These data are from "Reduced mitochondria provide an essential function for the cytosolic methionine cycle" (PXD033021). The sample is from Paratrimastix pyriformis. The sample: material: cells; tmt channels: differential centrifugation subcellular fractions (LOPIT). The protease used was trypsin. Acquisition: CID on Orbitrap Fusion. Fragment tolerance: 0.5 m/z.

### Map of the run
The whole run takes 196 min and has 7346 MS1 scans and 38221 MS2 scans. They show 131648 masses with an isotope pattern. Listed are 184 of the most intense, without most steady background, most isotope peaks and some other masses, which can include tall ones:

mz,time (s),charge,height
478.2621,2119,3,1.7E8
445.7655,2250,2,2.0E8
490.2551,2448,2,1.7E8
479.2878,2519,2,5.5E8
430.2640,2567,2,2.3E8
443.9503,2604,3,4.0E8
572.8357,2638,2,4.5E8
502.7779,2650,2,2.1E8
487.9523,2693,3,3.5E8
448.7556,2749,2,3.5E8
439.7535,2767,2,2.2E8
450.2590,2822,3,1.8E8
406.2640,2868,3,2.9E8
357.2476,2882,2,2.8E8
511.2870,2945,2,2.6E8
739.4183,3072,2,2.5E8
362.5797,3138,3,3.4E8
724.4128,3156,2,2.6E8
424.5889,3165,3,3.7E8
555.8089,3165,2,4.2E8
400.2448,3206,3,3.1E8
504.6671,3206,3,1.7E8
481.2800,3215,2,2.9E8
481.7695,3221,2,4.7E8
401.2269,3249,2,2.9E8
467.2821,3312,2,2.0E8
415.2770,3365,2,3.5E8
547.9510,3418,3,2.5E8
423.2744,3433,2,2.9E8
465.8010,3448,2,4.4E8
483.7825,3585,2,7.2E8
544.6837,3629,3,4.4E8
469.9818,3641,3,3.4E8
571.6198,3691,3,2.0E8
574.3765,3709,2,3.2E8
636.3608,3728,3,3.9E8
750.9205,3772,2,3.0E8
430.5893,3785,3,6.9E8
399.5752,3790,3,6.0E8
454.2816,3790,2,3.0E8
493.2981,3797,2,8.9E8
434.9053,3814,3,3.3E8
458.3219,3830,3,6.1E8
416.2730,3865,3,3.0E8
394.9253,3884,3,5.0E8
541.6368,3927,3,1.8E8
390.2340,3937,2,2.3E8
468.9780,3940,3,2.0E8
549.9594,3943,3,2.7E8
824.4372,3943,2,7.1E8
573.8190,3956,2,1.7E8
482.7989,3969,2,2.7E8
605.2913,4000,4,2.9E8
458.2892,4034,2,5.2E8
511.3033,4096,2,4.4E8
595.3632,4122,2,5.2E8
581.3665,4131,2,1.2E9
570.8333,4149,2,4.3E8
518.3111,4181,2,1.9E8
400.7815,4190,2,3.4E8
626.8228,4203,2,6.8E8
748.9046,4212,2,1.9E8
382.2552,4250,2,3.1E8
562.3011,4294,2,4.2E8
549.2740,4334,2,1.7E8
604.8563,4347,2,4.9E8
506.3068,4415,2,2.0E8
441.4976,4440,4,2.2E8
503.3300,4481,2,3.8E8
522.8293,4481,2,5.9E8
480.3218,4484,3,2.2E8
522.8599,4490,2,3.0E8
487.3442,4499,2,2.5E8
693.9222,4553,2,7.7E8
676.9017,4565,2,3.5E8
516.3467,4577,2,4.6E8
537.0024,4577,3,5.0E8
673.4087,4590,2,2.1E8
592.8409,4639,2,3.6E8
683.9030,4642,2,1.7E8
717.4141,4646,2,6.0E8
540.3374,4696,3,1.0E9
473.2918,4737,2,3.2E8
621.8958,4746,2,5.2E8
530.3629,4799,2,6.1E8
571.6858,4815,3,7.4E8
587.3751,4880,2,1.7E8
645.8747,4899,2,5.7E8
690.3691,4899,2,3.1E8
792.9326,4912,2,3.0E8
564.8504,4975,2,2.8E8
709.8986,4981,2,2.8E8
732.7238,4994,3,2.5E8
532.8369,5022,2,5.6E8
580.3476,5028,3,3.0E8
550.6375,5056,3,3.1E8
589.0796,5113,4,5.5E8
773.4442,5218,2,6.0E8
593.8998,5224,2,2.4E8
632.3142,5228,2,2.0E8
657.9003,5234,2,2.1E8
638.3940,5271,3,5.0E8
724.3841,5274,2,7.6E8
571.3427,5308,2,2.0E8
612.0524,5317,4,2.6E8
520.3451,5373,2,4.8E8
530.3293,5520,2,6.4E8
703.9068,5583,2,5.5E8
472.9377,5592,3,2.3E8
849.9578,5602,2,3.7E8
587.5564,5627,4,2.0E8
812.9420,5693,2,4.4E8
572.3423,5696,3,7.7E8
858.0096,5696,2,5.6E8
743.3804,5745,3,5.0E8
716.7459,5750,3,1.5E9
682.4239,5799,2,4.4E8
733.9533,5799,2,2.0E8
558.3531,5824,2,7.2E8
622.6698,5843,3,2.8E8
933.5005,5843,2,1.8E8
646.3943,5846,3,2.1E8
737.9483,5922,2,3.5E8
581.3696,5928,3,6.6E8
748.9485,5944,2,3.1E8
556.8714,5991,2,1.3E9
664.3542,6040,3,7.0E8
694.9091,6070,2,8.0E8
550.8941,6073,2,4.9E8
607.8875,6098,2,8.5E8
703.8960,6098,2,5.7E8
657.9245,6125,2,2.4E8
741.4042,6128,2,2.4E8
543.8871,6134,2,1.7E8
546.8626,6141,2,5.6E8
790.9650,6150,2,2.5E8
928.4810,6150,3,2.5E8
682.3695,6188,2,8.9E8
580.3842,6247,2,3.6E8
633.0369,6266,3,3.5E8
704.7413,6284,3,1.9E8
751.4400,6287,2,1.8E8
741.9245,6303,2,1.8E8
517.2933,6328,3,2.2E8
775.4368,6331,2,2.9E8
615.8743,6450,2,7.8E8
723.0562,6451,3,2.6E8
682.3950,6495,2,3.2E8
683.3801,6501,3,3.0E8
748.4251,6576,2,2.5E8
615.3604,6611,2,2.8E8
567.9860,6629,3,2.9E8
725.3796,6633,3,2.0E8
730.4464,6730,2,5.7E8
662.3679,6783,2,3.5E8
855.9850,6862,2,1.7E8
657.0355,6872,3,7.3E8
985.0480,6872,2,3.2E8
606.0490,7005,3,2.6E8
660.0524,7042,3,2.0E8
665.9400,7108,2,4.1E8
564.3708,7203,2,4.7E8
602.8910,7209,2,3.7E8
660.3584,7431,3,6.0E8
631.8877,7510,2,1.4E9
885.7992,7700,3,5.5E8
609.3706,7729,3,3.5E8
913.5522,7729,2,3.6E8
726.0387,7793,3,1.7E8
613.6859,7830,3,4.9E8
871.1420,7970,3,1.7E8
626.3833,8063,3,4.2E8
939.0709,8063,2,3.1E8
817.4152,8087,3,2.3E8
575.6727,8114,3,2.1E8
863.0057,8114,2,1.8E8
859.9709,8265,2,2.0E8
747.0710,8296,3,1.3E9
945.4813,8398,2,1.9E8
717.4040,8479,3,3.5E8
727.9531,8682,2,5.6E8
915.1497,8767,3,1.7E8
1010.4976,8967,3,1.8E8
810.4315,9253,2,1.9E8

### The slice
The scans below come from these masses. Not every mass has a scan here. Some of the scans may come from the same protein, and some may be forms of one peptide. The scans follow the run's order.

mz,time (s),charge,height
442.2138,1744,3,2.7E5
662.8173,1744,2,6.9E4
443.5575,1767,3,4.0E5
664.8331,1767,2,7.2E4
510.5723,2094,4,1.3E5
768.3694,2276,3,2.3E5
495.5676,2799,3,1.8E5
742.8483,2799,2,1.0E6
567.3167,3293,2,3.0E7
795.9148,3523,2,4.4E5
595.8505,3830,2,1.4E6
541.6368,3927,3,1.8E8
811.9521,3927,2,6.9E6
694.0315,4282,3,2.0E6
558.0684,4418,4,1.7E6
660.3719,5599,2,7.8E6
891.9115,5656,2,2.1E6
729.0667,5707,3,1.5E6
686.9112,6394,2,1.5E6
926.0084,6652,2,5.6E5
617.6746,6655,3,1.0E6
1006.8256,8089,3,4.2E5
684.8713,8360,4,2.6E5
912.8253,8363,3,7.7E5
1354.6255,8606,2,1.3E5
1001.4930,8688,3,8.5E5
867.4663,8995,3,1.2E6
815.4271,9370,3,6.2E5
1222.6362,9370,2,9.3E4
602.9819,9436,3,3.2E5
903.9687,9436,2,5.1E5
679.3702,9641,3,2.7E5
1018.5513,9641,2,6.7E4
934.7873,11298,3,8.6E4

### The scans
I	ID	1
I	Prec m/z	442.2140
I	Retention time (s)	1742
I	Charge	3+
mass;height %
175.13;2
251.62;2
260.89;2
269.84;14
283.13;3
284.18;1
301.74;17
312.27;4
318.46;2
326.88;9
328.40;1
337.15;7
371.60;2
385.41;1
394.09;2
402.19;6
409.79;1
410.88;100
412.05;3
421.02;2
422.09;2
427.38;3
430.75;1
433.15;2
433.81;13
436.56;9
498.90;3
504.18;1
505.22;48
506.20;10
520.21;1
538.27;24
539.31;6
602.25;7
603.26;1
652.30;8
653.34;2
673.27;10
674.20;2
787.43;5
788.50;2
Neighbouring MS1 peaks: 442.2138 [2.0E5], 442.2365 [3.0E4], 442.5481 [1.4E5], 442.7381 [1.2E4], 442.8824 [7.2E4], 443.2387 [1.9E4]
Assignment: [TMT6plex]-C[Carbamidomethyl]DPANPEHR
Chance of being right: 99%
Runners-up: none
From: DNA helicase (PAPYR_5678, A0ABQ8ULA4)
Fragment annotation: 269.84 -> y4^2 | 301.74 -> b3^2 | 312.27 -> y2 | 326.88 -> y5^2 | 337.15 -> b4^2 | 394.09 -> b5^2 | 410.88 -> y7^2 | 433.81 -> b6-18^2 | 436.56 -> precursor-18^3 | 505.22 -> b2 | 506.20 -> b2 M+1 | 538.27 -> y4 | 539.31 -> y4 M+1 | 602.25 -> b3 | 603.26 -> b3 M+1 | 652.30 -> y5 | 653.34 -> y5 M+1 | 673.27 -> b4 | 674.20 -> b4 M+1 | 787.43 -> b5 | 788.50 -> b5 M+1

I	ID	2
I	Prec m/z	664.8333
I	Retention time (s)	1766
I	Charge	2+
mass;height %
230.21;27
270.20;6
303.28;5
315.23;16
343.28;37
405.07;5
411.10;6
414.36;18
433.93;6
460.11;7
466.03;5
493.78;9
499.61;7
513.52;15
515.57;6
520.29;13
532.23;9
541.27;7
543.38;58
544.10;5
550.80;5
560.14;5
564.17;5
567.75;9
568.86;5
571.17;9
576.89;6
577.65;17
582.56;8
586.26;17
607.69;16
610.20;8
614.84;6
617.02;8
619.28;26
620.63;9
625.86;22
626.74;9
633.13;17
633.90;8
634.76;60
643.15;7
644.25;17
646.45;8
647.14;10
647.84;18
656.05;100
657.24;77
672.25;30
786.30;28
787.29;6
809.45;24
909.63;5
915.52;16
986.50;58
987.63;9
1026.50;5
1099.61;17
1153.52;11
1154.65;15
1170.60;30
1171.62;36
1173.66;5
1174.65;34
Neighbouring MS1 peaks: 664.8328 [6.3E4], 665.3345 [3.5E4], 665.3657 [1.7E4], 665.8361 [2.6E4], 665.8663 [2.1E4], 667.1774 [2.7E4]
Assignment: [TMT6plex]-IAEEHGC[Carbamidomethyl]QR
Chance of being right: 99%
Runners-up: none
From: Uncharacterized protein (PAPYR_6968, A0ABQ8UDY3)
Fragment annotation: 303.28 -> y2 | 315.23 -> a1 | 343.28 -> b1 | 414.36 -> b2 | 493.78 -> y8^2 | 520.29 -> y4 | 543.38 -> b3 | 656.05 -> precursor-18^2 | 672.25 -> b4 | 786.30 -> y6 | 787.29 -> y6 M+1 | 809.45 -> b5 | 915.52 -> y7 | 986.50 -> y8 | 987.63 -> y8 M+1 | 1026.50 -> b7 | 1154.65 -> b8

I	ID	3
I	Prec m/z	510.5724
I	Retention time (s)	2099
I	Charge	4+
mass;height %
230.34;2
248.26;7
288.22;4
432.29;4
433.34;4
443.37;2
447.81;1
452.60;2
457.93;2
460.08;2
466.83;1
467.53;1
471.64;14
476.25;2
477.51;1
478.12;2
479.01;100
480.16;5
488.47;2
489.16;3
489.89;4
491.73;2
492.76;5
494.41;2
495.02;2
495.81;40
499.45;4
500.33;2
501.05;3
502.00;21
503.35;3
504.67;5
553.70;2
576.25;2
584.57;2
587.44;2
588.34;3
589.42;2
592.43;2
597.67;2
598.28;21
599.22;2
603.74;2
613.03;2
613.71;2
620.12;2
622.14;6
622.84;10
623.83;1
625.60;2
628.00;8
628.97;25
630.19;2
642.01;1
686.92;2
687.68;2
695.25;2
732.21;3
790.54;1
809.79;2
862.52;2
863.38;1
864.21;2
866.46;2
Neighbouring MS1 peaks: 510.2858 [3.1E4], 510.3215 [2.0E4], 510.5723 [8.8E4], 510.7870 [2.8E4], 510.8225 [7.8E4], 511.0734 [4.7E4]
Assignment: unassigned

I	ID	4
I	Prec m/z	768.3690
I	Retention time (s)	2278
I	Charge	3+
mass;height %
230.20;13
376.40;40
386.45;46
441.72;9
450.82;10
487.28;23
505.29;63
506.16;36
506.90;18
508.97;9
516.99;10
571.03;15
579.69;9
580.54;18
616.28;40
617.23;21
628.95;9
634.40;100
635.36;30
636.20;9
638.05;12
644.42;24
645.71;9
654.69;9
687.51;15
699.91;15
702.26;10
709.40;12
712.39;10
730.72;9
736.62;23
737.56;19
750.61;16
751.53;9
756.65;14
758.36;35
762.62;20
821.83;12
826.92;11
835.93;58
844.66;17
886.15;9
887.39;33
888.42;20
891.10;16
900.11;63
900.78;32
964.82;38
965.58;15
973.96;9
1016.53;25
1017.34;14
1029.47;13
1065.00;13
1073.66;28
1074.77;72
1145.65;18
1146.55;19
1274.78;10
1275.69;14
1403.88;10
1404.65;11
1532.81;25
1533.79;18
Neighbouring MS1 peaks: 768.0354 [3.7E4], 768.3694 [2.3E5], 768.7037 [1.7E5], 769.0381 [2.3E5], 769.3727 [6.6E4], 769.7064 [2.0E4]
Assignment: K[TMT6plex]EEAAEEEEEEHEEK[TMT6plex]
Chance of being right: 95%
Runners-up: none
From: DNA helicase (PAPYR_5678, A0ABQ8ULA4)
Fragment annotation: 376.40 -> y1 | 386.45 -> y4^2 | 450.82 -> y5^2 | 487.28 -> b2 | 505.29 -> y2 | 508.97 -> b7^2 | 579.69 -> y7^2 | 616.28 -> b3 | 617.23 -> b3 M+1 | 628.95 -> b9-18^2 | 634.40 -> y3 | 635.36 -> y3 M+1 | 638.05 -> b9^2 | 644.42 -> y8^2 | 687.51 -> b4 | 699.91 -> y9-18^2 | 702.26 -> b10^2 | 758.36 -> b5 | 762.62 -> precursor-18^3 | 844.66 -> y12^2 | 887.39 -> b6 | 888.42 -> b6 M+1 | 891.10 -> b13-18^2 | 900.11 -> b13^2 | 964.82 -> b14^2 | 1016.53 -> b7 | 1017.34 -> b7 M+1 | 1029.47 -> y6 | 1145.65 -> b8 | 1532.81 -> b11 | 1533.79 -> b11 M+1

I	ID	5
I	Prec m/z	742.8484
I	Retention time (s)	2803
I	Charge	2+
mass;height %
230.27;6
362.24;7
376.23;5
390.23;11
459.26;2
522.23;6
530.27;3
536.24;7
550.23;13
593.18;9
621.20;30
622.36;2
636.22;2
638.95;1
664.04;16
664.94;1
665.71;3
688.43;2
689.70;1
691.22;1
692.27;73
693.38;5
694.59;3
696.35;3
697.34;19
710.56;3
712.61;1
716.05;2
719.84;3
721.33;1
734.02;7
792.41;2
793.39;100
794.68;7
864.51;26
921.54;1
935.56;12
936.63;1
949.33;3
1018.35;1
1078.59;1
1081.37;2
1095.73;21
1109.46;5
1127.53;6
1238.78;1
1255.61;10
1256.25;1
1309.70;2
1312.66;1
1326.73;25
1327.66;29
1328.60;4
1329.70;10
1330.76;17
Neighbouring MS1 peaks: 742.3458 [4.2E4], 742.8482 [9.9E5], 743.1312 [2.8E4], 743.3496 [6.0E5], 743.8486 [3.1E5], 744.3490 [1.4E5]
Assignment: [TMT6plex]-C[Carbamidomethyl]C[Carbamidomethyl]AAPC[Carbamidomethyl]C[Carbamidomethyl]K[TMT6plex]
Chance of being right: 99%
Runners-up: none
From: Uncharacterized protein (PAPYR_6968, A0ABQ8UDY3)
Fragment annotation: 362.24 -> a1 | 376.23 -> y1 | 390.23 -> b1 | 522.23 -> a2 | 536.24 -> y2 | 550.23 -> b2 | 593.18 -> a3 | 621.20 -> b3 | 622.36 -> b3 M+1 | 692.27 -> b4 | 693.38 -> b4 M+1 | 696.35 -> y3 | 734.02 -> precursor-18^2 | 793.39 -> y4 | 864.51 -> y5 | 935.56 -> y6 | 936.63 -> y6 M+1 | 949.33 -> b6 | 1095.73 -> y7 | 1109.46 -> b7

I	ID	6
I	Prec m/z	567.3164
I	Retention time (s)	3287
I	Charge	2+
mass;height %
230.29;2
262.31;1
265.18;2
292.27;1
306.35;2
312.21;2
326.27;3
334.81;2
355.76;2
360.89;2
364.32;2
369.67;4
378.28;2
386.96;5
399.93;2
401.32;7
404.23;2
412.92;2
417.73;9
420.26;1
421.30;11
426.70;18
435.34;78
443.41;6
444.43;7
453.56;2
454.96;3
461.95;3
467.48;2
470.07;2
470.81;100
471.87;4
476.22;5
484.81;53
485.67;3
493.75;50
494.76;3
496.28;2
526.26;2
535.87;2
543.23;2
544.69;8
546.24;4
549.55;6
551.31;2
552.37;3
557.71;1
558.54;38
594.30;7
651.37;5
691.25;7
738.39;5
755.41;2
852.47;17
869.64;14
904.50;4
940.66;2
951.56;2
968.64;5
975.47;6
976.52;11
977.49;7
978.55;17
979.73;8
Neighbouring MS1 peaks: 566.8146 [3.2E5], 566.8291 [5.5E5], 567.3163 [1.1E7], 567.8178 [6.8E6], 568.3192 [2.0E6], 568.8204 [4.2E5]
Assignment: [TMT6plex]-GRPAGSNVF
Chance of being right: 99%
Runners-up: none
From: DNA helicase (PAPYR_5678, A0ABQ8ULA4)
Fragment annotation: 265.18 -> y2 | 435.34 -> b7^2 | 443.41 -> b2 | 484.81 -> b8^2 | 558.54 -> precursor-18^2 | 651.37 -> b5-17 | 691.25 -> y7 | 738.39 -> b6-17 | 852.47 -> b7-17 | 869.64 -> b7 | 951.56 -> b8-17 | 968.64 -> b8

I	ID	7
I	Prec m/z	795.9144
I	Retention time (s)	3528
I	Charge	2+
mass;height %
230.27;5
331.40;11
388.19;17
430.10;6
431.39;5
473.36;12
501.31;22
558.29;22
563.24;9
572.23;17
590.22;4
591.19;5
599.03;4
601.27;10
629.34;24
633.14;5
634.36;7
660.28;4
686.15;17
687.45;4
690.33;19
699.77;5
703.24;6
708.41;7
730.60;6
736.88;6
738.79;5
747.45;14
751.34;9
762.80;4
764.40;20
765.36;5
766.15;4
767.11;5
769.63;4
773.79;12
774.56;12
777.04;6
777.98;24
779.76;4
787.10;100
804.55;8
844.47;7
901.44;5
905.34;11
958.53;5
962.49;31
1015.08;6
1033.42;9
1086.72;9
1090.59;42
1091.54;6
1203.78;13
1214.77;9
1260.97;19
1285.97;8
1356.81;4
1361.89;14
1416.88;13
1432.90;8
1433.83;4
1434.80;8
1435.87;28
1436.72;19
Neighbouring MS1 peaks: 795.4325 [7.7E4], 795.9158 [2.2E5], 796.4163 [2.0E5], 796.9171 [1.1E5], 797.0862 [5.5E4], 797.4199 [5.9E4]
Assignment: [TMT6plex]-TGLGAGTGGGGAGAAMR
Chance of being right: 99%
Runners-up: none
From: Chromatin-remodeling complex ATPase chain Iswi (PAPYR_10354, A0ABQ8UDD0)
Fragment annotation: 331.40 -> b1 | 388.19 -> b2 | 430.10 -> y4-18 | 473.36 -> a3 | 501.31 -> b3 | 558.29 -> b4 or y6-18 | 601.27 -> a5 | 629.34 -> b5 | 633.14 -> y7 | 686.15 -> b6 | 690.33 -> y8 | 747.45 -> y9 | 769.63 -> b7-18 | 787.10 -> precursor-18^2 | 804.55 -> y10 | 844.47 -> b8 | 901.44 -> b9 | 905.34 -> y11 | 958.53 -> b10 | 962.49 -> y12 | 1033.42 -> y13 | 1086.72 -> b12 | 1090.59 -> y14 | 1091.54 -> y14 M+1 | 1203.78 -> y15 | 1214.77 -> b14 | 1416.88 -> b16

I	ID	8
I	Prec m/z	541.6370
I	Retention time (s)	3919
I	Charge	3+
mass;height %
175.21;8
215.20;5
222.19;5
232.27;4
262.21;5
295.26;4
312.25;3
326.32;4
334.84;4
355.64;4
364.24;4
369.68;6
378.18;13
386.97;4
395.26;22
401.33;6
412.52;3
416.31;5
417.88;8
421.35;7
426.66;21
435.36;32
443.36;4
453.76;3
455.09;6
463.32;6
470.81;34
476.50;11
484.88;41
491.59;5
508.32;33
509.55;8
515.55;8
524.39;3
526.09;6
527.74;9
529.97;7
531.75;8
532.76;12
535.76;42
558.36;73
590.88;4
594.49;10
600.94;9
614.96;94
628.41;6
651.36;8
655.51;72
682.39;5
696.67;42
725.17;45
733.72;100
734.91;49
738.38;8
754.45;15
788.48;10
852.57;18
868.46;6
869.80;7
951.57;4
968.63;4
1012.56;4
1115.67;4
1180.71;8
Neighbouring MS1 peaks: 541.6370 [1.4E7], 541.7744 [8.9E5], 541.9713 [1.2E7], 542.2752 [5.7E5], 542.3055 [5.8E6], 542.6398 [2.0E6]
Relative to scan 6, the neutral mass is about 489.27 Da heavier. The peaks in common include scan 6's b2, b8 and b8^2. Shifted by that mass: that scan's y2 to 754.45 (y6 here), y7 to 1180.71 (y11 here).
Assignment: [TMT6plex]-GRPAGSNVFLYGR
Chance of being right: 99%
Runners-up: none
From: DNA helicase (PAPYR_5678, A0ABQ8ULA4)
Fragment annotation: 175.21 -> y1 | 215.20 -> y2-17 | 222.19 -> b2^2 | 232.27 -> y2 | 334.84 -> b5^2 | 395.26 -> y3 | 443.36 -> b2 | 484.88 -> b8^2 | 508.32 -> y4 | 535.76 -> precursor-18^3 | 558.36 -> b9^2 | 590.88 -> y11^2 | 594.49 -> b4-17 | 614.96 -> b10^2 | 651.36 -> b5-17 | 655.51 -> y5 | 696.67 -> b11^2 | 725.17 -> b12^2 | 754.45 -> y6 | 852.57 -> b7-17 | 868.46 -> y7 | 951.57 -> b8-17 | 968.63 -> b8 | 1012.56 -> y9 | 1115.67 -> b9 | 1180.71 -> y11

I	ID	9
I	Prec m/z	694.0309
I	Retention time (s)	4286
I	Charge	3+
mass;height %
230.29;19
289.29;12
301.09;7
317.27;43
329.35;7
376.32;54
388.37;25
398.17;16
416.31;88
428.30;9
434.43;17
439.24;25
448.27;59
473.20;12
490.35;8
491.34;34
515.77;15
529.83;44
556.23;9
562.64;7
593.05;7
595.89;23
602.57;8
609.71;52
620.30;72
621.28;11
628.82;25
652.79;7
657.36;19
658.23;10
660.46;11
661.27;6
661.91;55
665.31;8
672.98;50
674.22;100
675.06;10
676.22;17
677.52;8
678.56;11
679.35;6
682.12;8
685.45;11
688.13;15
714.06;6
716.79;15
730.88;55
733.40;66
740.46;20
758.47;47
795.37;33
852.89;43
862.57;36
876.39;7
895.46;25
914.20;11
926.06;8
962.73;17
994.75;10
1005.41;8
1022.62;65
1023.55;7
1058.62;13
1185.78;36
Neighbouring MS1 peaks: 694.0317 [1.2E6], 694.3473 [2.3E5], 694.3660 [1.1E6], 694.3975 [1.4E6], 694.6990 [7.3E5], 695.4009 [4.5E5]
Assignment: [TMT6plex]-VVQTTHYC[Carbamidomethyl]EIEDK[TMT6plex]
Chance of being right: 99%
Runners-up: none
From: DNA helicase (PAPYR_5678, A0ABQ8ULA4)
Fragment annotation: 301.09 -> a1 | 329.35 -> b1 | 376.32 -> y1 | 428.30 -> b2 | 448.27 -> b6^2 | 491.34 -> y2 | 529.83 -> b7^2 | 556.23 -> b3 | 609.71 -> b8^2 | 620.30 -> y3 | 621.28 -> y3 M+1 | 652.79 -> y8-18^2 | 657.36 -> b4 | 658.23 -> b4 M+1 | 661.91 -> y8^2 | 665.31 -> b9-18^2 | 674.22 -> b9^2 | 688.13 -> precursor-18^3 | 730.88 -> b10^2 | 733.40 -> y4 | 740.46 -> b5-18 | 758.47 -> b5 | 795.37 -> b11^2 | 852.89 -> b12^2 | 862.57 -> y5 | 876.39 -> y12^2 | 895.46 -> b6 | 1022.62 -> y6 | 1023.55 -> y6 M+1 | 1058.62 -> b7 | 1185.78 -> y7

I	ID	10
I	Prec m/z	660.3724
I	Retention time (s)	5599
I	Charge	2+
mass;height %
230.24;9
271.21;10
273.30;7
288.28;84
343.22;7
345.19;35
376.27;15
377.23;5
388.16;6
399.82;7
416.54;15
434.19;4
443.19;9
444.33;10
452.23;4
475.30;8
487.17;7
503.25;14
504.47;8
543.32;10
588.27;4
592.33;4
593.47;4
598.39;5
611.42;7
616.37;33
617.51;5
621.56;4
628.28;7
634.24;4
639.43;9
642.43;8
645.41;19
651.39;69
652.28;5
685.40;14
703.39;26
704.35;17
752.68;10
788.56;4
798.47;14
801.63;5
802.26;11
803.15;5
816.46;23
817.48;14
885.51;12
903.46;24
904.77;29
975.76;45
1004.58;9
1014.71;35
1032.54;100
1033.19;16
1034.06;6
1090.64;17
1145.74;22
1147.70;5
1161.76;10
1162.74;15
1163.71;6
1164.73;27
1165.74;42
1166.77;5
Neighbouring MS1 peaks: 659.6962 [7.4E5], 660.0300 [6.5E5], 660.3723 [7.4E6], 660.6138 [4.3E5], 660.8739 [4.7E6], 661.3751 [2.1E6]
Assignment: [TMT6plex]-DASLSLSELR
Chance of being right: 99%
Runners-up: none
From: Chromatin-remodeling complex ATPase chain Iswi (PAPYR_10354, A0ABQ8UDD0)
Fragment annotation: 271.21 -> y2-17 | 288.28 -> y2 | 345.19 -> b1 | 388.16 -> a2 | 475.30 -> a3 | 487.17 -> y4-17 | 503.25 -> b3 | 588.27 -> a4 | 598.39 -> b4-18 | 616.37 -> b4 | 651.39 -> precursor-18^2 | 685.40 -> b5-18 | 703.39 -> b5 | 788.56 -> a6 | 798.47 -> b6-18 | 816.46 -> b6 | 817.48 -> y7 | 885.51 -> b7-18 | 903.46 -> b7 | 975.76 -> y9 | 1004.58 -> a8 | 1032.54 -> b8 | 1145.74 -> b9

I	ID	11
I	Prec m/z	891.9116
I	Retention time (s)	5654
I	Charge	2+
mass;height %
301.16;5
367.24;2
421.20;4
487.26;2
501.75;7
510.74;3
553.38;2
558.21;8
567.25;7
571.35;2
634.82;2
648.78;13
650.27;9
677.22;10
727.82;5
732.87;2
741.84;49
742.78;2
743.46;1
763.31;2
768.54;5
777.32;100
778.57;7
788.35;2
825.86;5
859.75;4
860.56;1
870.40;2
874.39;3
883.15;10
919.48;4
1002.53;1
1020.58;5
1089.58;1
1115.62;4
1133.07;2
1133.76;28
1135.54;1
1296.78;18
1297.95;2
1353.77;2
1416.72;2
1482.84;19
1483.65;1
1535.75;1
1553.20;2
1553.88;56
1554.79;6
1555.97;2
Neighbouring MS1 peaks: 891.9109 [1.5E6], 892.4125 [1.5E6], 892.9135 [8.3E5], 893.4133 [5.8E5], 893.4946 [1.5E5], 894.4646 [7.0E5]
Assignment: [TMT6plex]-HGFGC[Carbamidomethyl]MTIYGEAPN
Chance of being right: 99%
Runners-up: none
From: DNA helicase (PAPYR_5678, A0ABQ8ULA4)
Fragment annotation: 301.16 -> y3 | 487.26 -> y5 | 571.35 -> b3 | 648.78 -> b9^2 | 650.27 -> y6 | 741.84 -> b11^2 | 763.31 -> y7 | 777.32 -> b12^2 | 883.15 -> precursor-18^2 | 919.48 -> b6 | 1020.58 -> b7 | 1115.62 -> b8-18 | 1133.76 -> b8 | 1296.78 -> b9 | 1297.95 -> b9 M+1 | 1353.77 -> b10 | 1482.84 -> b11 | 1483.65 -> b11 M+1 | 1553.88 -> b12 | 1554.79 -> b12 M+1

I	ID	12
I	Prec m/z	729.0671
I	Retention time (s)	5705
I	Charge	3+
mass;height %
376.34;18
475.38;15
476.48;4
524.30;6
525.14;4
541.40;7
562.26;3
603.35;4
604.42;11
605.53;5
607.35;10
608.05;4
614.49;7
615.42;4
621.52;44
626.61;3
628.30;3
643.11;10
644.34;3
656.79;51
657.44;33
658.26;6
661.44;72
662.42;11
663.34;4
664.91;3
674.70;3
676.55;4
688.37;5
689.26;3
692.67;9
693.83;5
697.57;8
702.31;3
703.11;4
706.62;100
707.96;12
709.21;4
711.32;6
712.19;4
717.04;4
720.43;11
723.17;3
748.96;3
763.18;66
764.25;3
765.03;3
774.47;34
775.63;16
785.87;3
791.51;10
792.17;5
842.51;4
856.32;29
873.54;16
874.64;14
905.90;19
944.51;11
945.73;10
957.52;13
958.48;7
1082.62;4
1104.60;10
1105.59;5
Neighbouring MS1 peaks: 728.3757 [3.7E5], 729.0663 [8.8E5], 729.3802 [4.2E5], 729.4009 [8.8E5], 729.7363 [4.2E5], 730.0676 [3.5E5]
Assignment: [TMT6plex]-C[Carbamidomethyl]VNQPEFHAVLGEVK[TMT6plex]
Chance of being right: 99%
Runners-up: none
From: DNA helicase (PAPYR_5678, A0ABQ8ULA4)
Fragment annotation: 376.34 -> y1 | 475.38 -> y2 | 476.48 -> y2 M+1 | 541.40 -> y8^2 | 603.35 -> b3 | 604.42 -> y3 | 605.53 -> y3 M+1 | 621.52 -> b8^2 | 656.79 -> b9^2 | 661.44 -> y4 | 662.42 -> y4 M+1 | 697.57 -> b10-18^2 | 706.62 -> b10^2 | 763.18 -> b11^2 | 774.47 -> y5 | 775.63 -> y5 M+1 | 791.51 -> b12^2 | 792.17 -> y12^2 | 856.32 -> b13^2 | 873.54 -> y6 | 905.90 -> b14^2 | 944.51 -> y7 | 957.52 -> b6 | 958.48 -> b6 M+1 | 1104.60 -> b7 | 1105.59 -> b7 M+1

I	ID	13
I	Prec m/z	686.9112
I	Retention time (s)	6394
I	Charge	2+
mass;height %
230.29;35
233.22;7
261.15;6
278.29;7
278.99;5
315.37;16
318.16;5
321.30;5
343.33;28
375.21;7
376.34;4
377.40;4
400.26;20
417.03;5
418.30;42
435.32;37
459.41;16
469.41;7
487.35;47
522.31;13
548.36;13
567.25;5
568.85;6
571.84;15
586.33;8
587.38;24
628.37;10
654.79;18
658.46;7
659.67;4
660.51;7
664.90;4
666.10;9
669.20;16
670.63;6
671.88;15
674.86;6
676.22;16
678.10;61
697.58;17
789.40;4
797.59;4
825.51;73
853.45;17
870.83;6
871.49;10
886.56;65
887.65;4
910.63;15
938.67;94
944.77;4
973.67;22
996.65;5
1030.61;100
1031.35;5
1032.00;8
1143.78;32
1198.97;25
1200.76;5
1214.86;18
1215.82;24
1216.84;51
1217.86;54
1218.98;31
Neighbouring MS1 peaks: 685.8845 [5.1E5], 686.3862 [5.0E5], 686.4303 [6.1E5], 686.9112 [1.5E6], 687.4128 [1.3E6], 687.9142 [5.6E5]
Assignment: [TMT6plex]-LGSPIQIPYR
Chance of being right: 99%
Runners-up: none
From: Arp2/3 complex 34 kDa subunit (PAPYR_7674, A0ABQ8UEU1)
Fragment annotation: 315.37 -> a1 | 321.30 -> y2-17 | 343.33 -> b1 | 400.26 -> b2 | 418.30 -> y3-17 | 435.32 -> y3 | 459.41 -> a3 | 469.41 -> b3-18 | 487.35 -> b3 | 548.36 -> y4 | 658.46 -> y5-18 | 678.10 -> precursor-18^2 | 697.58 -> b5 | 789.40 -> y6 | 797.59 -> a6 | 825.51 -> b6 | 886.56 -> y7 | 887.65 -> y7 M+1 | 910.63 -> a7 | 938.67 -> b7 | 973.67 -> y8 | 1030.61 -> y9

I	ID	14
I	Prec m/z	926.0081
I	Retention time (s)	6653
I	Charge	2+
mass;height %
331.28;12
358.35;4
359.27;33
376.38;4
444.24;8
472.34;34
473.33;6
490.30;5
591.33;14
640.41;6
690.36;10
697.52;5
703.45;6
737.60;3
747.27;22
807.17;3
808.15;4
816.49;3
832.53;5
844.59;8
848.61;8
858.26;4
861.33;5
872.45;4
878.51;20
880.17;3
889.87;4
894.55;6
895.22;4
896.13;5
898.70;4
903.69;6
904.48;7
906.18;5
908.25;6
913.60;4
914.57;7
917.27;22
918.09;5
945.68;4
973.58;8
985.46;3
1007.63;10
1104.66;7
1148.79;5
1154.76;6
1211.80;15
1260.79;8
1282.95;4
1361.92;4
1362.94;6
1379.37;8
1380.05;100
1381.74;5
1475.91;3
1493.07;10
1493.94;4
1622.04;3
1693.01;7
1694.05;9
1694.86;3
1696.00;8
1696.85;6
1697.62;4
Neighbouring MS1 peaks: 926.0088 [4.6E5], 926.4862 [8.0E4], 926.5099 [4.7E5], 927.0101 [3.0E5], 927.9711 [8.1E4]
Assignment: [TMT6plex]-EIPAGFEMGVTNK[TMT6plex]
Chance of being right: 99%
Runners-up: none
From: DNA helicase (PAPYR_5678, A0ABQ8ULA4)
Fragment annotation: 331.28 -> a1 | 358.35 -> y1-18 | 359.27 -> b1 | 376.38 -> y1 | 444.24 -> a2 | 472.34 -> b2 | 490.30 -> y2 | 591.33 -> y3 | 640.41 -> b4 | 690.36 -> y4 | 697.52 -> b5 | 747.27 -> y5 or y12^2 | 816.49 -> a6 | 844.59 -> b6 | 878.51 -> y6 | 917.27 -> precursor-18^2 | 945.68 -> a7 | 973.58 -> b7 | 1007.63 -> y7 | 1104.66 -> b8 | 1154.76 -> y8 | 1211.80 -> y9 | 1260.79 -> b10 | 1380.05 -> y11 | 1493.07 -> y12 | 1493.94 -> y12 M+1

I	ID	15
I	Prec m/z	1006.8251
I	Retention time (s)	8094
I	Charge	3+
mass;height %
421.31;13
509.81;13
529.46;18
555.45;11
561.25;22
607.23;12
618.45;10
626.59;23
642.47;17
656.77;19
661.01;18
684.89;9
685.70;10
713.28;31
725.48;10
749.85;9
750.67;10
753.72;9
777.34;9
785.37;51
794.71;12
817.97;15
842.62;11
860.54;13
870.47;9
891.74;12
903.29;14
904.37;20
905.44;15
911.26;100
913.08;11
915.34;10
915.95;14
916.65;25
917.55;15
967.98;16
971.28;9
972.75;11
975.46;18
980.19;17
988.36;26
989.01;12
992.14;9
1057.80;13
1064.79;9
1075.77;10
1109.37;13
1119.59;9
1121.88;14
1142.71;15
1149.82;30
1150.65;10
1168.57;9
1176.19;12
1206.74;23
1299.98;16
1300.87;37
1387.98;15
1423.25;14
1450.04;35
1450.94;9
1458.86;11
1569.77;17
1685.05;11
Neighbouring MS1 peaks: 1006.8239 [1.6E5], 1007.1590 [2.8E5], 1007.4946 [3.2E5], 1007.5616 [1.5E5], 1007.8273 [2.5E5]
Assignment: [TMT6plex]-HGFGC[Carbamidomethyl]M[Oxidation]TIYGEAPNYAVQGLWVFR
Chance of being right: 90%
Runners-up: none
From: DNA helicase (PAPYR_5678, A0ABQ8ULA4)
Fragment annotation: 421.31 -> y3 | 607.23 -> y4 | 685.70 -> b10^2 | 725.48 -> y12^2 | 785.37 -> b12^2 | 972.75 -> b15^2 | 992.14 -> y17^2 | 1057.80 -> b17^2 or y9-18 | 1075.77 -> y9 | 1121.88 -> b18^2 | 1149.82 -> b8 | 1150.65 -> b8 M+1 | 1206.74 -> b20^2 | 1299.98 -> b21^2 | 1450.04 -> y12 | 1450.94 -> y12 M+1 | 1569.77 -> b12

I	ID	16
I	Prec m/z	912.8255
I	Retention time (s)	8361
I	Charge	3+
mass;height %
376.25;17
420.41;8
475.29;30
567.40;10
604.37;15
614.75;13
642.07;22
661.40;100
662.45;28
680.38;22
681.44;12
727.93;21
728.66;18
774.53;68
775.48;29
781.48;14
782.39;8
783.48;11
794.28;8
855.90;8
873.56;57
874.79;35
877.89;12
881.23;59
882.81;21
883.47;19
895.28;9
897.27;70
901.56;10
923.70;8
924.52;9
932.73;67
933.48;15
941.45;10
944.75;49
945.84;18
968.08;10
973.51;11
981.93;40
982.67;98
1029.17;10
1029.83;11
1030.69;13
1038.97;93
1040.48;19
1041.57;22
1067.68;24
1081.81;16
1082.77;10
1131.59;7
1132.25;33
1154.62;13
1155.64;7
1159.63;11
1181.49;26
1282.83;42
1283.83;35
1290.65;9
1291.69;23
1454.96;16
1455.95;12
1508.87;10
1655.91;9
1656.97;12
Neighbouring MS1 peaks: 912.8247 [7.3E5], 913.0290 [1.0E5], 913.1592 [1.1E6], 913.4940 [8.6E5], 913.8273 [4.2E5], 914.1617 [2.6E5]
Compared with scan 12, the neutral mass is about 551.28 Da heavier. The peaks in common include scan 12's y1, y2, y3, y4, y5, y6 and y7. Shifted by that mass, divided by the ion's charge: that scan's b3 to 1154.62 (b7 here), b6 to 1508.87 (b10 here), b7 to 1655.91 (b11 here), b8^2 to 897.27 (b12^2 here), b9^2 to 932.73 (b13^2 here).
Assignment: [TMT6plex]-W[Trp->Kynurenin]FLTC[Carbamidomethyl]VNQPEFHAVLGEVK[TMT6plex]
Chance of being right: 90%
Runners-up: none
From: DNA helicase (PAPYR_5678, A0ABQ8ULA4)
Fragment annotation: 376.25 -> y1 | 420.41 -> b1 | 475.29 -> y2 | 567.40 -> b2 | 604.37 -> y3 | 614.75 -> y9^2 | 661.40 -> y4 | 662.45 -> y4 M+1 | 680.38 -> b3 | 681.44 -> b3 M+1 | 727.93 -> y11^2 | 774.53 -> y5 | 775.48 -> y5 M+1 | 781.48 -> b4 | 782.39 -> b4 M+1 | 873.56 -> y6 | 897.27 -> b12^2 | 932.73 -> b13^2 | 941.45 -> b5 | 944.75 -> y7 | 945.84 -> y7 M+1 | 981.93 -> b14^2 | 1029.17 -> y16^2 | 1038.97 -> b15^2 | 1040.48 -> b6 | 1131.59 -> b17^2 | 1154.62 -> b7 | 1155.64 -> b7 M+1 | 1181.49 -> b18^2 | 1282.83 -> b8 | 1283.83 -> b8 M+1 | 1454.96 -> y11 | 1455.95 -> y11 M+1 | 1508.87 -> b10 | 1655.91 -> b11 | 1656.97 -> b11 M+1

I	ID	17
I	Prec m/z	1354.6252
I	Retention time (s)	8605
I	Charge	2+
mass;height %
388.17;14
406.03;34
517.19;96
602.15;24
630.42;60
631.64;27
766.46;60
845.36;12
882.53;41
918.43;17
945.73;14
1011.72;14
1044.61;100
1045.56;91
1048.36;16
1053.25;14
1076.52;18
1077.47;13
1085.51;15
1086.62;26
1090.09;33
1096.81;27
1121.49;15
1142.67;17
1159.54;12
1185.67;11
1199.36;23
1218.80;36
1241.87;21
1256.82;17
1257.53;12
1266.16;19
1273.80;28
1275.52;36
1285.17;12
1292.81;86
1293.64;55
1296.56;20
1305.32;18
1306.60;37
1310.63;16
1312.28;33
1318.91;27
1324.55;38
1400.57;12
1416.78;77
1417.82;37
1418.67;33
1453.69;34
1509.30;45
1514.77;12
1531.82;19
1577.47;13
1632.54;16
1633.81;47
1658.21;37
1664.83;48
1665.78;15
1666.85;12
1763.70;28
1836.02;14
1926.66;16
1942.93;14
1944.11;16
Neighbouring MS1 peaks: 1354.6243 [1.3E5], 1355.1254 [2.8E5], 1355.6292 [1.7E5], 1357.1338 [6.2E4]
Assignment: [TMT6plex]-GTEIPFAMTDC[Carbamidomethyl]PDYDTLEFTR
Chance of being right: 99%
Runners-up: none
From: DNA helicase (PAPYR_5678, A0ABQ8ULA4)
Fragment annotation: 388.17 -> b2 | 517.19 -> b3 | 630.42 -> b4 | 766.46 -> y6 | 882.53 -> y14^2 | 945.73 -> b7 | 1044.61 -> y8 | 1076.52 -> b8 | 1077.47 -> b8 M+1 | 1096.81 -> y18^2 | 1142.67 -> y9-17 | 1159.54 -> y9 | 1256.82 -> y10 | 1292.81 -> b10 | 1293.64 -> b10 M+1 | 1416.78 -> y11 | 1417.82 -> y11 M+1 | 1531.82 -> y12 or b12-18 | 1632.54 -> y13 | 1664.83 -> b13 | 1665.78 -> b13 M+1 | 1763.70 -> y14 | 1942.93 -> b15 | 1944.11 -> b15 M+1

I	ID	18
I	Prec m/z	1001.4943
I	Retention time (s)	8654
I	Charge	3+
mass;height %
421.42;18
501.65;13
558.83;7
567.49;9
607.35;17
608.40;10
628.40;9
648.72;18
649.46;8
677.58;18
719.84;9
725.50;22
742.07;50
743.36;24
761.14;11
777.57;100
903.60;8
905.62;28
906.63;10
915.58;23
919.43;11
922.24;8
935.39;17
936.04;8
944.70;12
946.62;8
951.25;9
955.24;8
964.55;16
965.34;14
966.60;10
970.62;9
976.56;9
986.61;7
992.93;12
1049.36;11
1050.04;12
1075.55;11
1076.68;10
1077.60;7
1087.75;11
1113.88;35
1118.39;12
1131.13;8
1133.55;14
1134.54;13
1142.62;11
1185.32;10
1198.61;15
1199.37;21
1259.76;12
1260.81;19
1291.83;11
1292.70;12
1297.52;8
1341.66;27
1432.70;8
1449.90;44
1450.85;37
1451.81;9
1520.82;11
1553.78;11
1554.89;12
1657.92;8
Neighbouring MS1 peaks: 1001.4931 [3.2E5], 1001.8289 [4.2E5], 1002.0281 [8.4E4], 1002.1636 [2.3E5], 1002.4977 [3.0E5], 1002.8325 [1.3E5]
Relative to scan 15, the neutral mass is about 15.99 Da lighter. Shared peaks include scan 15's y3, y4, y12 and y12^2. Moved by the same mass, divided by the ion's charge: that scan's b8 to 1133.55, b10^2 to 677.58, b12 to 1553.78, b15^2 to 964.55, b18^2 to 1113.88.
Assignment: [TMT6plex]-HGFGC[Carbamidomethyl]MTIYGEAPNYAVQGLWVFR
Chance of being right: 99%
Runners-up: none
From: DNA helicase (PAPYR_5678, A0ABQ8ULA4)
Fragment annotation: 421.42 -> y3 | 567.49 -> b8^2 | 607.35 -> y4 | 628.40 -> b4 | 677.58 -> b10^2 | 725.50 -> y12^2 | 742.07 -> b11^2 | 761.14 -> y13^2 | 777.57 -> y6 | 905.62 -> y7 | 906.63 -> y7 M+1 | 919.43 -> b6 | 964.55 -> b15^2 | 986.61 -> y8-18 | 1113.88 -> b18^2 | 1133.55 -> b8 | 1198.61 -> b20^2 | 1291.83 -> b21^2 | 1432.70 -> y12-17 | 1449.90 -> y12 | 1450.85 -> y12 M+1 | 1520.82 -> y13 | 1553.78 -> b12 | 1554.89 -> b12 M+1

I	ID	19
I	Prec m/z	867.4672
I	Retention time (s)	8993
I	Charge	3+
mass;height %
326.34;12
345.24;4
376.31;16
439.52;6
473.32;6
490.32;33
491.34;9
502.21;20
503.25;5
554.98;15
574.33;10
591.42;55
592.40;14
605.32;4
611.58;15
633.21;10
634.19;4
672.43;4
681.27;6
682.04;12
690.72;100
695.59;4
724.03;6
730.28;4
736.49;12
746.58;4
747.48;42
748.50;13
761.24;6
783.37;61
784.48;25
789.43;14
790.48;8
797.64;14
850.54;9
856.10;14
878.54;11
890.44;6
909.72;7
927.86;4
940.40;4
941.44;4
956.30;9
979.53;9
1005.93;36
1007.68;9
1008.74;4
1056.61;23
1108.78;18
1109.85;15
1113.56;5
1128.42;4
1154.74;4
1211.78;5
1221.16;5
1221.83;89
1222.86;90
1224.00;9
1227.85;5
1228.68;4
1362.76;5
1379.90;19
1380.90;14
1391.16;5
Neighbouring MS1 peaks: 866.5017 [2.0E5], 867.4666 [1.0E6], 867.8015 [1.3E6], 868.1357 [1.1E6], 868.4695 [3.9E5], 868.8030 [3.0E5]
Compared with scan 14, the neutral mass is about 749.38 Da heavier. Recurring here: that scan's y1, y2, y3, y6, y7, y8, y9 and y11. Shifted by that mass: scan 14's b1 to 1108.78 (b7 here), b2 to 1221.83 (b8 here).
Assignment: [TMT6plex]-YYNIPVEIPAGFEMGVTNK[TMT6plex]
Chance of being right: 99%
Runners-up: none
From: DNA helicase (PAPYR_5678, A0ABQ8ULA4)
Fragment annotation: 376.31 -> y1 | 473.32 -> y2-17 | 490.32 -> y2 | 491.34 -> y2 M+1 | 554.98 -> b7^2 | 574.33 -> y3-17 | 591.42 -> y3 | 592.40 -> y3 M+1 | 611.58 -> b8^2 | 672.43 -> y4-18 | 690.72 -> y11^2 or y4 | 695.59 -> b10^2 | 724.03 -> b11^2 | 747.48 -> y5 | 748.50 -> y5 M+1 | 783.37 -> b4 | 784.48 -> b4 M+1 | 797.64 -> b12^2 | 878.54 -> y6 | 909.72 -> y15^2 | 927.86 -> b14^2 | 956.30 -> b15^2 | 979.53 -> b6 | 1005.93 -> b16^2 | 1007.68 -> y7 | 1008.74 -> y7 M+1 | 1108.78 -> b7 | 1109.85 -> b7 M+1 | 1154.74 -> y8 | 1211.78 -> y9 | 1221.83 -> b8 | 1362.76 -> y11-17 | 1379.90 -> y11 | 1380.90 -> y11 M+1

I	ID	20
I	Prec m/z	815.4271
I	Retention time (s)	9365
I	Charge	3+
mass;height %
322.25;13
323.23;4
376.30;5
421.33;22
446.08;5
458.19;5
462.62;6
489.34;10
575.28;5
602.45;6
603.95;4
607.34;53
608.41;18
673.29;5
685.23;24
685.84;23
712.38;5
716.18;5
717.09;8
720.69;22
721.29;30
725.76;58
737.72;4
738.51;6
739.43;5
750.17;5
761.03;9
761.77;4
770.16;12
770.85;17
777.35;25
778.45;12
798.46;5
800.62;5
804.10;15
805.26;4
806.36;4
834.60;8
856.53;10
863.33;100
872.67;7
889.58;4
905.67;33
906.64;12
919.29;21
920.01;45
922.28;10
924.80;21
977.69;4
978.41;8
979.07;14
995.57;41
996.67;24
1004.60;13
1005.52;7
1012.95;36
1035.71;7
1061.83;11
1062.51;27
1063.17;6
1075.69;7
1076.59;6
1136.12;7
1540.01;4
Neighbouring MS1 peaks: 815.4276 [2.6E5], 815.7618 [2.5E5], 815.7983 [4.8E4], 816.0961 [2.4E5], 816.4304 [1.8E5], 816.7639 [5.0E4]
Compared with scan 18, this peptide measures about 558.20 Da lighter. Recurring here: scan 18's y3, y4, y7, y12^2 and y13^2. Moved by the same mass, divided by the ion's charge: that scan's b8 to 575.28 (b3 here), b12 to 995.57 (b7 here), b15^2 to 685.23 (b10^2 here), b18^2 to 834.60 (b13^2 here), b20^2 to 919.29 (b15^2 here).
Assignment: [TMT6plex]-MTIYGEAPNYAVQGLWVFR
Chance of being right: 99%
Runners-up: none
From: DNA helicase (PAPYR_5678, A0ABQ8ULA4)
Fragment annotation: 322.25 -> y2 | 421.33 -> y3 | 575.28 -> b3 | 603.95 -> b9^2 | 607.34 -> y4 | 608.41 -> y4 M+1 | 685.23 -> b10^2 | 721.29 -> b11^2 | 725.76 -> y12^2 | 738.51 -> b4 | 761.03 -> y13^2 | 770.85 -> b12^2 | 777.35 -> y6 or b5-18 | 834.60 -> b13^2 | 863.33 -> b14^2 | 905.67 -> y7 | 906.64 -> y7 M+1 | 919.29 -> b15^2 | 977.69 -> b7-18 | 995.57 -> b7 | 996.67 -> b7 M+1 | 1004.60 -> y8 | 1005.52 -> y8 M+1 | 1012.95 -> b16^2 | 1062.51 -> b17^2 | 1075.69 -> y9 | 1076.59 -> y9 M+1 | 1540.01 -> b12

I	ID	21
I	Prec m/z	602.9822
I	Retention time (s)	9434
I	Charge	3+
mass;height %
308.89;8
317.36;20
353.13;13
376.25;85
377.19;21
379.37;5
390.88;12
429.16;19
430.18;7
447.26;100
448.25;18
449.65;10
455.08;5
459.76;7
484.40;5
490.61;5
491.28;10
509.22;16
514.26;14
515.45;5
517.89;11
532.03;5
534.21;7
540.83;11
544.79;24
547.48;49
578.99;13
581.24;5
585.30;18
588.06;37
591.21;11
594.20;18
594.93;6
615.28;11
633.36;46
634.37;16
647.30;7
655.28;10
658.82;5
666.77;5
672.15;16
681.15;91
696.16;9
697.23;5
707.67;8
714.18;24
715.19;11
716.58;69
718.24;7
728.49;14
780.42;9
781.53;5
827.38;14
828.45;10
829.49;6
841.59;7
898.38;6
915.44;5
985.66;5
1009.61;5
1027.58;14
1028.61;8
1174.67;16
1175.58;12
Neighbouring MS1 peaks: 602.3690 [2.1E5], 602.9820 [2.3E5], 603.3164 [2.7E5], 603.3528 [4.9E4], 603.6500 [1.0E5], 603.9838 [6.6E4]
Assignment: EADMPAVLAEFWAK[TMT6plex]
Chance of being right: 99%
Runners-up: none
From: DNA helicase (PAPYR_5678, A0ABQ8ULA4)
Fragment annotation: 317.36 -> y3^2 | 376.25 -> y1 | 377.19 -> y1 M+1 | 390.88 -> y4^2 | 429.16 -> b4-18 or y2-18 | 447.26 -> y2 | 448.25 -> y2 M+1 | 449.65 -> b9^2 | 514.26 -> b10^2 | 547.48 -> y7^2 | 578.99 -> b11-18^2 | 588.06 -> b11^2 | 615.28 -> b6 | 633.36 -> y3 | 634.37 -> y3 M+1 | 681.15 -> y10^2 or b12^2 | 714.18 -> b7 | 715.19 -> b7 M+1 | 716.58 -> b13^2 | 780.42 -> y4 | 781.53 -> y4 M+1 | 827.38 -> b8 | 828.45 -> b8 M+1 | 898.38 -> b9 | 1027.58 -> b10 | 1028.61 -> b10 M+1 | 1174.67 -> b11 or y8-18

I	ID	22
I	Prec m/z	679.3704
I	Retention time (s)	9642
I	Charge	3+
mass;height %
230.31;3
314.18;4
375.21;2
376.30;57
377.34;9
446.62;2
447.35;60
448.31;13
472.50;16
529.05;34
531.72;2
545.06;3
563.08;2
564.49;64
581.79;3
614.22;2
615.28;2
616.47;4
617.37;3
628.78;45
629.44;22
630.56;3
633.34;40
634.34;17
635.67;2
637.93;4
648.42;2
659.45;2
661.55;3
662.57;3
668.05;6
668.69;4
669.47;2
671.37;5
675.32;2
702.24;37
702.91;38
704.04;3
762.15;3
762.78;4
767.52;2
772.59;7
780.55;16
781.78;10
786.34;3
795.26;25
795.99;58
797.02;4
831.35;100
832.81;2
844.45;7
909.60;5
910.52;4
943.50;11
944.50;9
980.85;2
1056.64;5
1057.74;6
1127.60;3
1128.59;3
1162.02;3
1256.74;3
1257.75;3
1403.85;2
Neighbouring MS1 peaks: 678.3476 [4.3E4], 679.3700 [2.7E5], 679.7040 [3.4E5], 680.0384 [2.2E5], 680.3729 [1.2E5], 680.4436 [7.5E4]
Relative to scan 21, this peptide measures about 229.16 Da heavier. Recurring here: scan 21's y1, y2, y3 and y4. Shifted by that mass, divided by the ion's charge: that scan's b6 to 844.45, b7 to 943.50, b8 to 1056.64, b9 to 1127.60, b9^2 to 564.49.
Assignment: [TMT6plex]-EADMPAVLAEFWAK[TMT6plex]
Chance of being right: 99%
Runners-up: none
From: DNA helicase (PAPYR_5678, A0ABQ8ULA4)
Fragment annotation: 376.30 -> y1 | 377.34 -> y1 M+1 | 447.35 -> y2 | 448.31 -> y2 M+1 | 472.50 -> b7^2 | 529.05 -> b8^2 | 564.49 -> b9^2 | 616.47 -> y3-17 | 628.78 -> b10^2 | 633.34 -> y3 | 634.34 -> y3 M+1 | 702.24 -> b11^2 | 780.55 -> y4 | 795.26 -> b12^2 or y12-18^2 | 831.35 -> b13^2 | 844.45 -> b6 | 909.60 -> y5 | 943.50 -> b7 | 1056.64 -> b8 | 1127.60 -> b9 | 1256.74 -> b10 | 1257.75 -> b10 M+1 | 1403.85 -> b11

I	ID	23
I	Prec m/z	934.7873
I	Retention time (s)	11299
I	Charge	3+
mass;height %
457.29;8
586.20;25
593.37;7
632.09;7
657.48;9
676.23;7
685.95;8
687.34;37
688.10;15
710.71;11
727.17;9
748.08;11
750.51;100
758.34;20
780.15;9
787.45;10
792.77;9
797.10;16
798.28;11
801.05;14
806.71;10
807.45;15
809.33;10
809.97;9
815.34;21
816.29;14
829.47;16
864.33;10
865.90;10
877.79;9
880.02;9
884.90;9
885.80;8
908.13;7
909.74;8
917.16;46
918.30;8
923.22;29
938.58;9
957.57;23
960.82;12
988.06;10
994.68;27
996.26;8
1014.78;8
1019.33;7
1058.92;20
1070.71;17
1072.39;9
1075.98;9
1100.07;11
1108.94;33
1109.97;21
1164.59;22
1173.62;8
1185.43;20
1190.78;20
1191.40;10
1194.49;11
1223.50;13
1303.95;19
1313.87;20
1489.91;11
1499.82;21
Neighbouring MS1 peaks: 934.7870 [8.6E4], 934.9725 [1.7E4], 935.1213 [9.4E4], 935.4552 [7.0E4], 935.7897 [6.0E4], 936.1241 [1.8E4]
Assignment: [TMT6plex]-NDVEAAQIDQWLDFIQTEVDSH
Chance of being right: 99%
Runners-up: none
From: DNA helicase (PAPYR_5678, A0ABQ8ULA4)
Fragment annotation: 457.29 -> y4 | 586.20 -> y5 | 593.37 -> b9^2 | 687.34 -> y6 | 750.51 -> b11^2 | 758.34 -> b5 | 809.33 -> y13^2 | 815.34 -> y7 | 816.29 -> y7 M+1 | 829.47 -> b6 | 864.33 -> b13^2 | 957.57 -> b7 | 994.68 -> b15^2 | 1058.92 -> b16^2 or y18^2 | 1070.71 -> b8 | 1100.07 -> b17-18^2 | 1108.94 -> b17^2 | 1173.62 -> b18^2 or y10-17 | 1190.78 -> y10 | 1223.50 -> b19^2 | 1313.87 -> b10 | 1489.91 -> y12 | 1499.82 -> b11

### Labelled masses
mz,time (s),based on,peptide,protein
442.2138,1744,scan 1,[TMT6plex]-C[Carbamidomethyl]DPANPEHR,DNA helicase (A0ABQ8ULA4)
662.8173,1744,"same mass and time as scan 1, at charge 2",[TMT6plex]-C[Carbamidomethyl]DPANPEHR,DNA helicase (A0ABQ8ULA4)
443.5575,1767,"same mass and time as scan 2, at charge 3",[TMT6plex]-IAEEHGC[Carbamidomethyl]QR,Uncharacterized protein (A0ABQ8UDY3)
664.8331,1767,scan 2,[TMT6plex]-IAEEHGC[Carbamidomethyl]QR,Uncharacterized protein (A0ABQ8UDY3)
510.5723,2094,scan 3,unknown,-
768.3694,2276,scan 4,K[TMT6plex]EEAAEEEEEEHEEK[TMT6plex],DNA helicase (A0ABQ8ULA4)
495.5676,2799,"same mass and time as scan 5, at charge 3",[TMT6plex]-C[Carbamidomethyl]C[Carbamidomethyl]AAPC[Carbamidomethyl]C[Carbamidomethyl]K[TMT6plex],Uncharacterized protein (A0ABQ8UDY3)
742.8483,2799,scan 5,[TMT6plex]-C[Carbamidomethyl]C[Carbamidomethyl]AAPC[Carbamidomethyl]C[Carbamidomethyl]K[TMT6plex],Uncharacterized protein (A0ABQ8UDY3)
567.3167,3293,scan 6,[TMT6plex]-GRPAGSNVF,DNA helicase (A0ABQ8ULA4)
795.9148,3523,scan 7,[TMT6plex]-TGLGAGTGGGGAGAAMR,Chromatin-remodeling complex ATPase chain Iswi (A0ABQ8UDD0)
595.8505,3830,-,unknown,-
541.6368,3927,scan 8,[TMT6plex]-GRPAGSNVFLYGR,DNA helicase (A0ABQ8ULA4)
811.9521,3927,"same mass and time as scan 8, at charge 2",[TMT6plex]-GRPAGSNVFLYGR,DNA helicase (A0ABQ8ULA4)
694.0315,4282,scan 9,[TMT6plex]-VVQTTHYC[Carbamidomethyl]EIEDK[TMT6plex],DNA helicase (A0ABQ8ULA4)
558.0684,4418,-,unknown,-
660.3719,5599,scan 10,[TMT6plex]-DASLSLSELR,Chromatin-remodeling complex ATPase chain Iswi (A0ABQ8UDD0)
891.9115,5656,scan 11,[TMT6plex]-HGFGC[Carbamidomethyl]MTIYGEAPN,DNA helicase (A0ABQ8ULA4)
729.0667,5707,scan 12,[TMT6plex]-C[Carbamidomethyl]VNQPEFHAVLGEVK[TMT6plex],DNA helicase (A0ABQ8ULA4)
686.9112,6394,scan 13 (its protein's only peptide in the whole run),[TMT6plex]-LGSPIQIPYR,Arp2/3 complex 34 kDa subunit (A0ABQ8UEU1) (rests on one peptide)
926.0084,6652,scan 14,[TMT6plex]-EIPAGFEMGVTNK[TMT6plex],DNA helicase (A0ABQ8ULA4)
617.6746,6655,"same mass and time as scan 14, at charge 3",[TMT6plex]-EIPAGFEMGVTNK[TMT6plex],DNA helicase (A0ABQ8ULA4)
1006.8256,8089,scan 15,[TMT6plex]-HGFGC[Carbamidomethyl]M[Oxidation]TIYGEAPNYAVQGLWVFR,DNA helicase (A0ABQ8ULA4)
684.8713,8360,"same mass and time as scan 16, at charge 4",[TMT6plex]-W[Trp->Kynurenin]FLTC[Carbamidomethyl]VNQPEFHAVLGEVK[TMT6plex],DNA helicase (A0ABQ8ULA4)
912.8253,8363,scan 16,[TMT6plex]-W[Trp->Kynurenin]FLTC[Carbamidomethyl]VNQPEFHAVLGEVK[TMT6plex],DNA helicase (A0ABQ8ULA4)
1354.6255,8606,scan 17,[TMT6plex]-GTEIPFAMTDC[Carbamidomethyl]PDYDTLEFTR,DNA helicase (A0ABQ8ULA4)
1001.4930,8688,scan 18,[TMT6plex]-HGFGC[Carbamidomethyl]MTIYGEAPNYAVQGLWVFR,DNA helicase (A0ABQ8ULA4)
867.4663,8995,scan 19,[TMT6plex]-YYNIPVEIPAGFEMGVTNK[TMT6plex],DNA helicase (A0ABQ8ULA4)
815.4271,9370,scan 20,[TMT6plex]-MTIYGEAPNYAVQGLWVFR,DNA helicase (A0ABQ8ULA4)
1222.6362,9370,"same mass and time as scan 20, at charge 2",[TMT6plex]-MTIYGEAPNYAVQGLWVFR,DNA helicase (A0ABQ8ULA4)
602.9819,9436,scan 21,EADMPAVLAEFWAK[TMT6plex],DNA helicase (A0ABQ8ULA4)
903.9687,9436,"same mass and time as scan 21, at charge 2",EADMPAVLAEFWAK[TMT6plex],DNA helicase (A0ABQ8ULA4)
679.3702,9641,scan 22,[TMT6plex]-EADMPAVLAEFWAK[TMT6plex],DNA helicase (A0ABQ8ULA4)
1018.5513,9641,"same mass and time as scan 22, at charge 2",[TMT6plex]-EADMPAVLAEFWAK[TMT6plex],DNA helicase (A0ABQ8ULA4)
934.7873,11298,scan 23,[TMT6plex]-NDVEAAQIDQWLDFIQTEVDSH,DNA helicase (A0ABQ8ULA4)

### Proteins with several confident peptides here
- Scans 1, 4, 6, 8, 9, 11, 12, 14, 15, 16, 17, 18, 19, 20, 21, 22 and 23: 15 peptides of DNA helicase (PAPYR_5678, A0ABQ8ULA4). These scans cover residues 146-158, 922-940, 976-1010, 1091-1109, 1147-1161, 1189-1202 and 1247-1300 of its 1495 residues.
- Scans 2 and 5: 2 peptides of Uncharacterized protein (PAPYR_6968, A0ABQ8UDY3). These scans cover residues 104-112 and 198-205 of its 236 residues.
- Scans 7 and 10: 2 peptides of Chromatin-remodeling complex ATPase chain Iswi (PAPYR_10354, A0ABQ8UDD0). These scans cover residues 54-63 and 686-702 of its 1086 residues.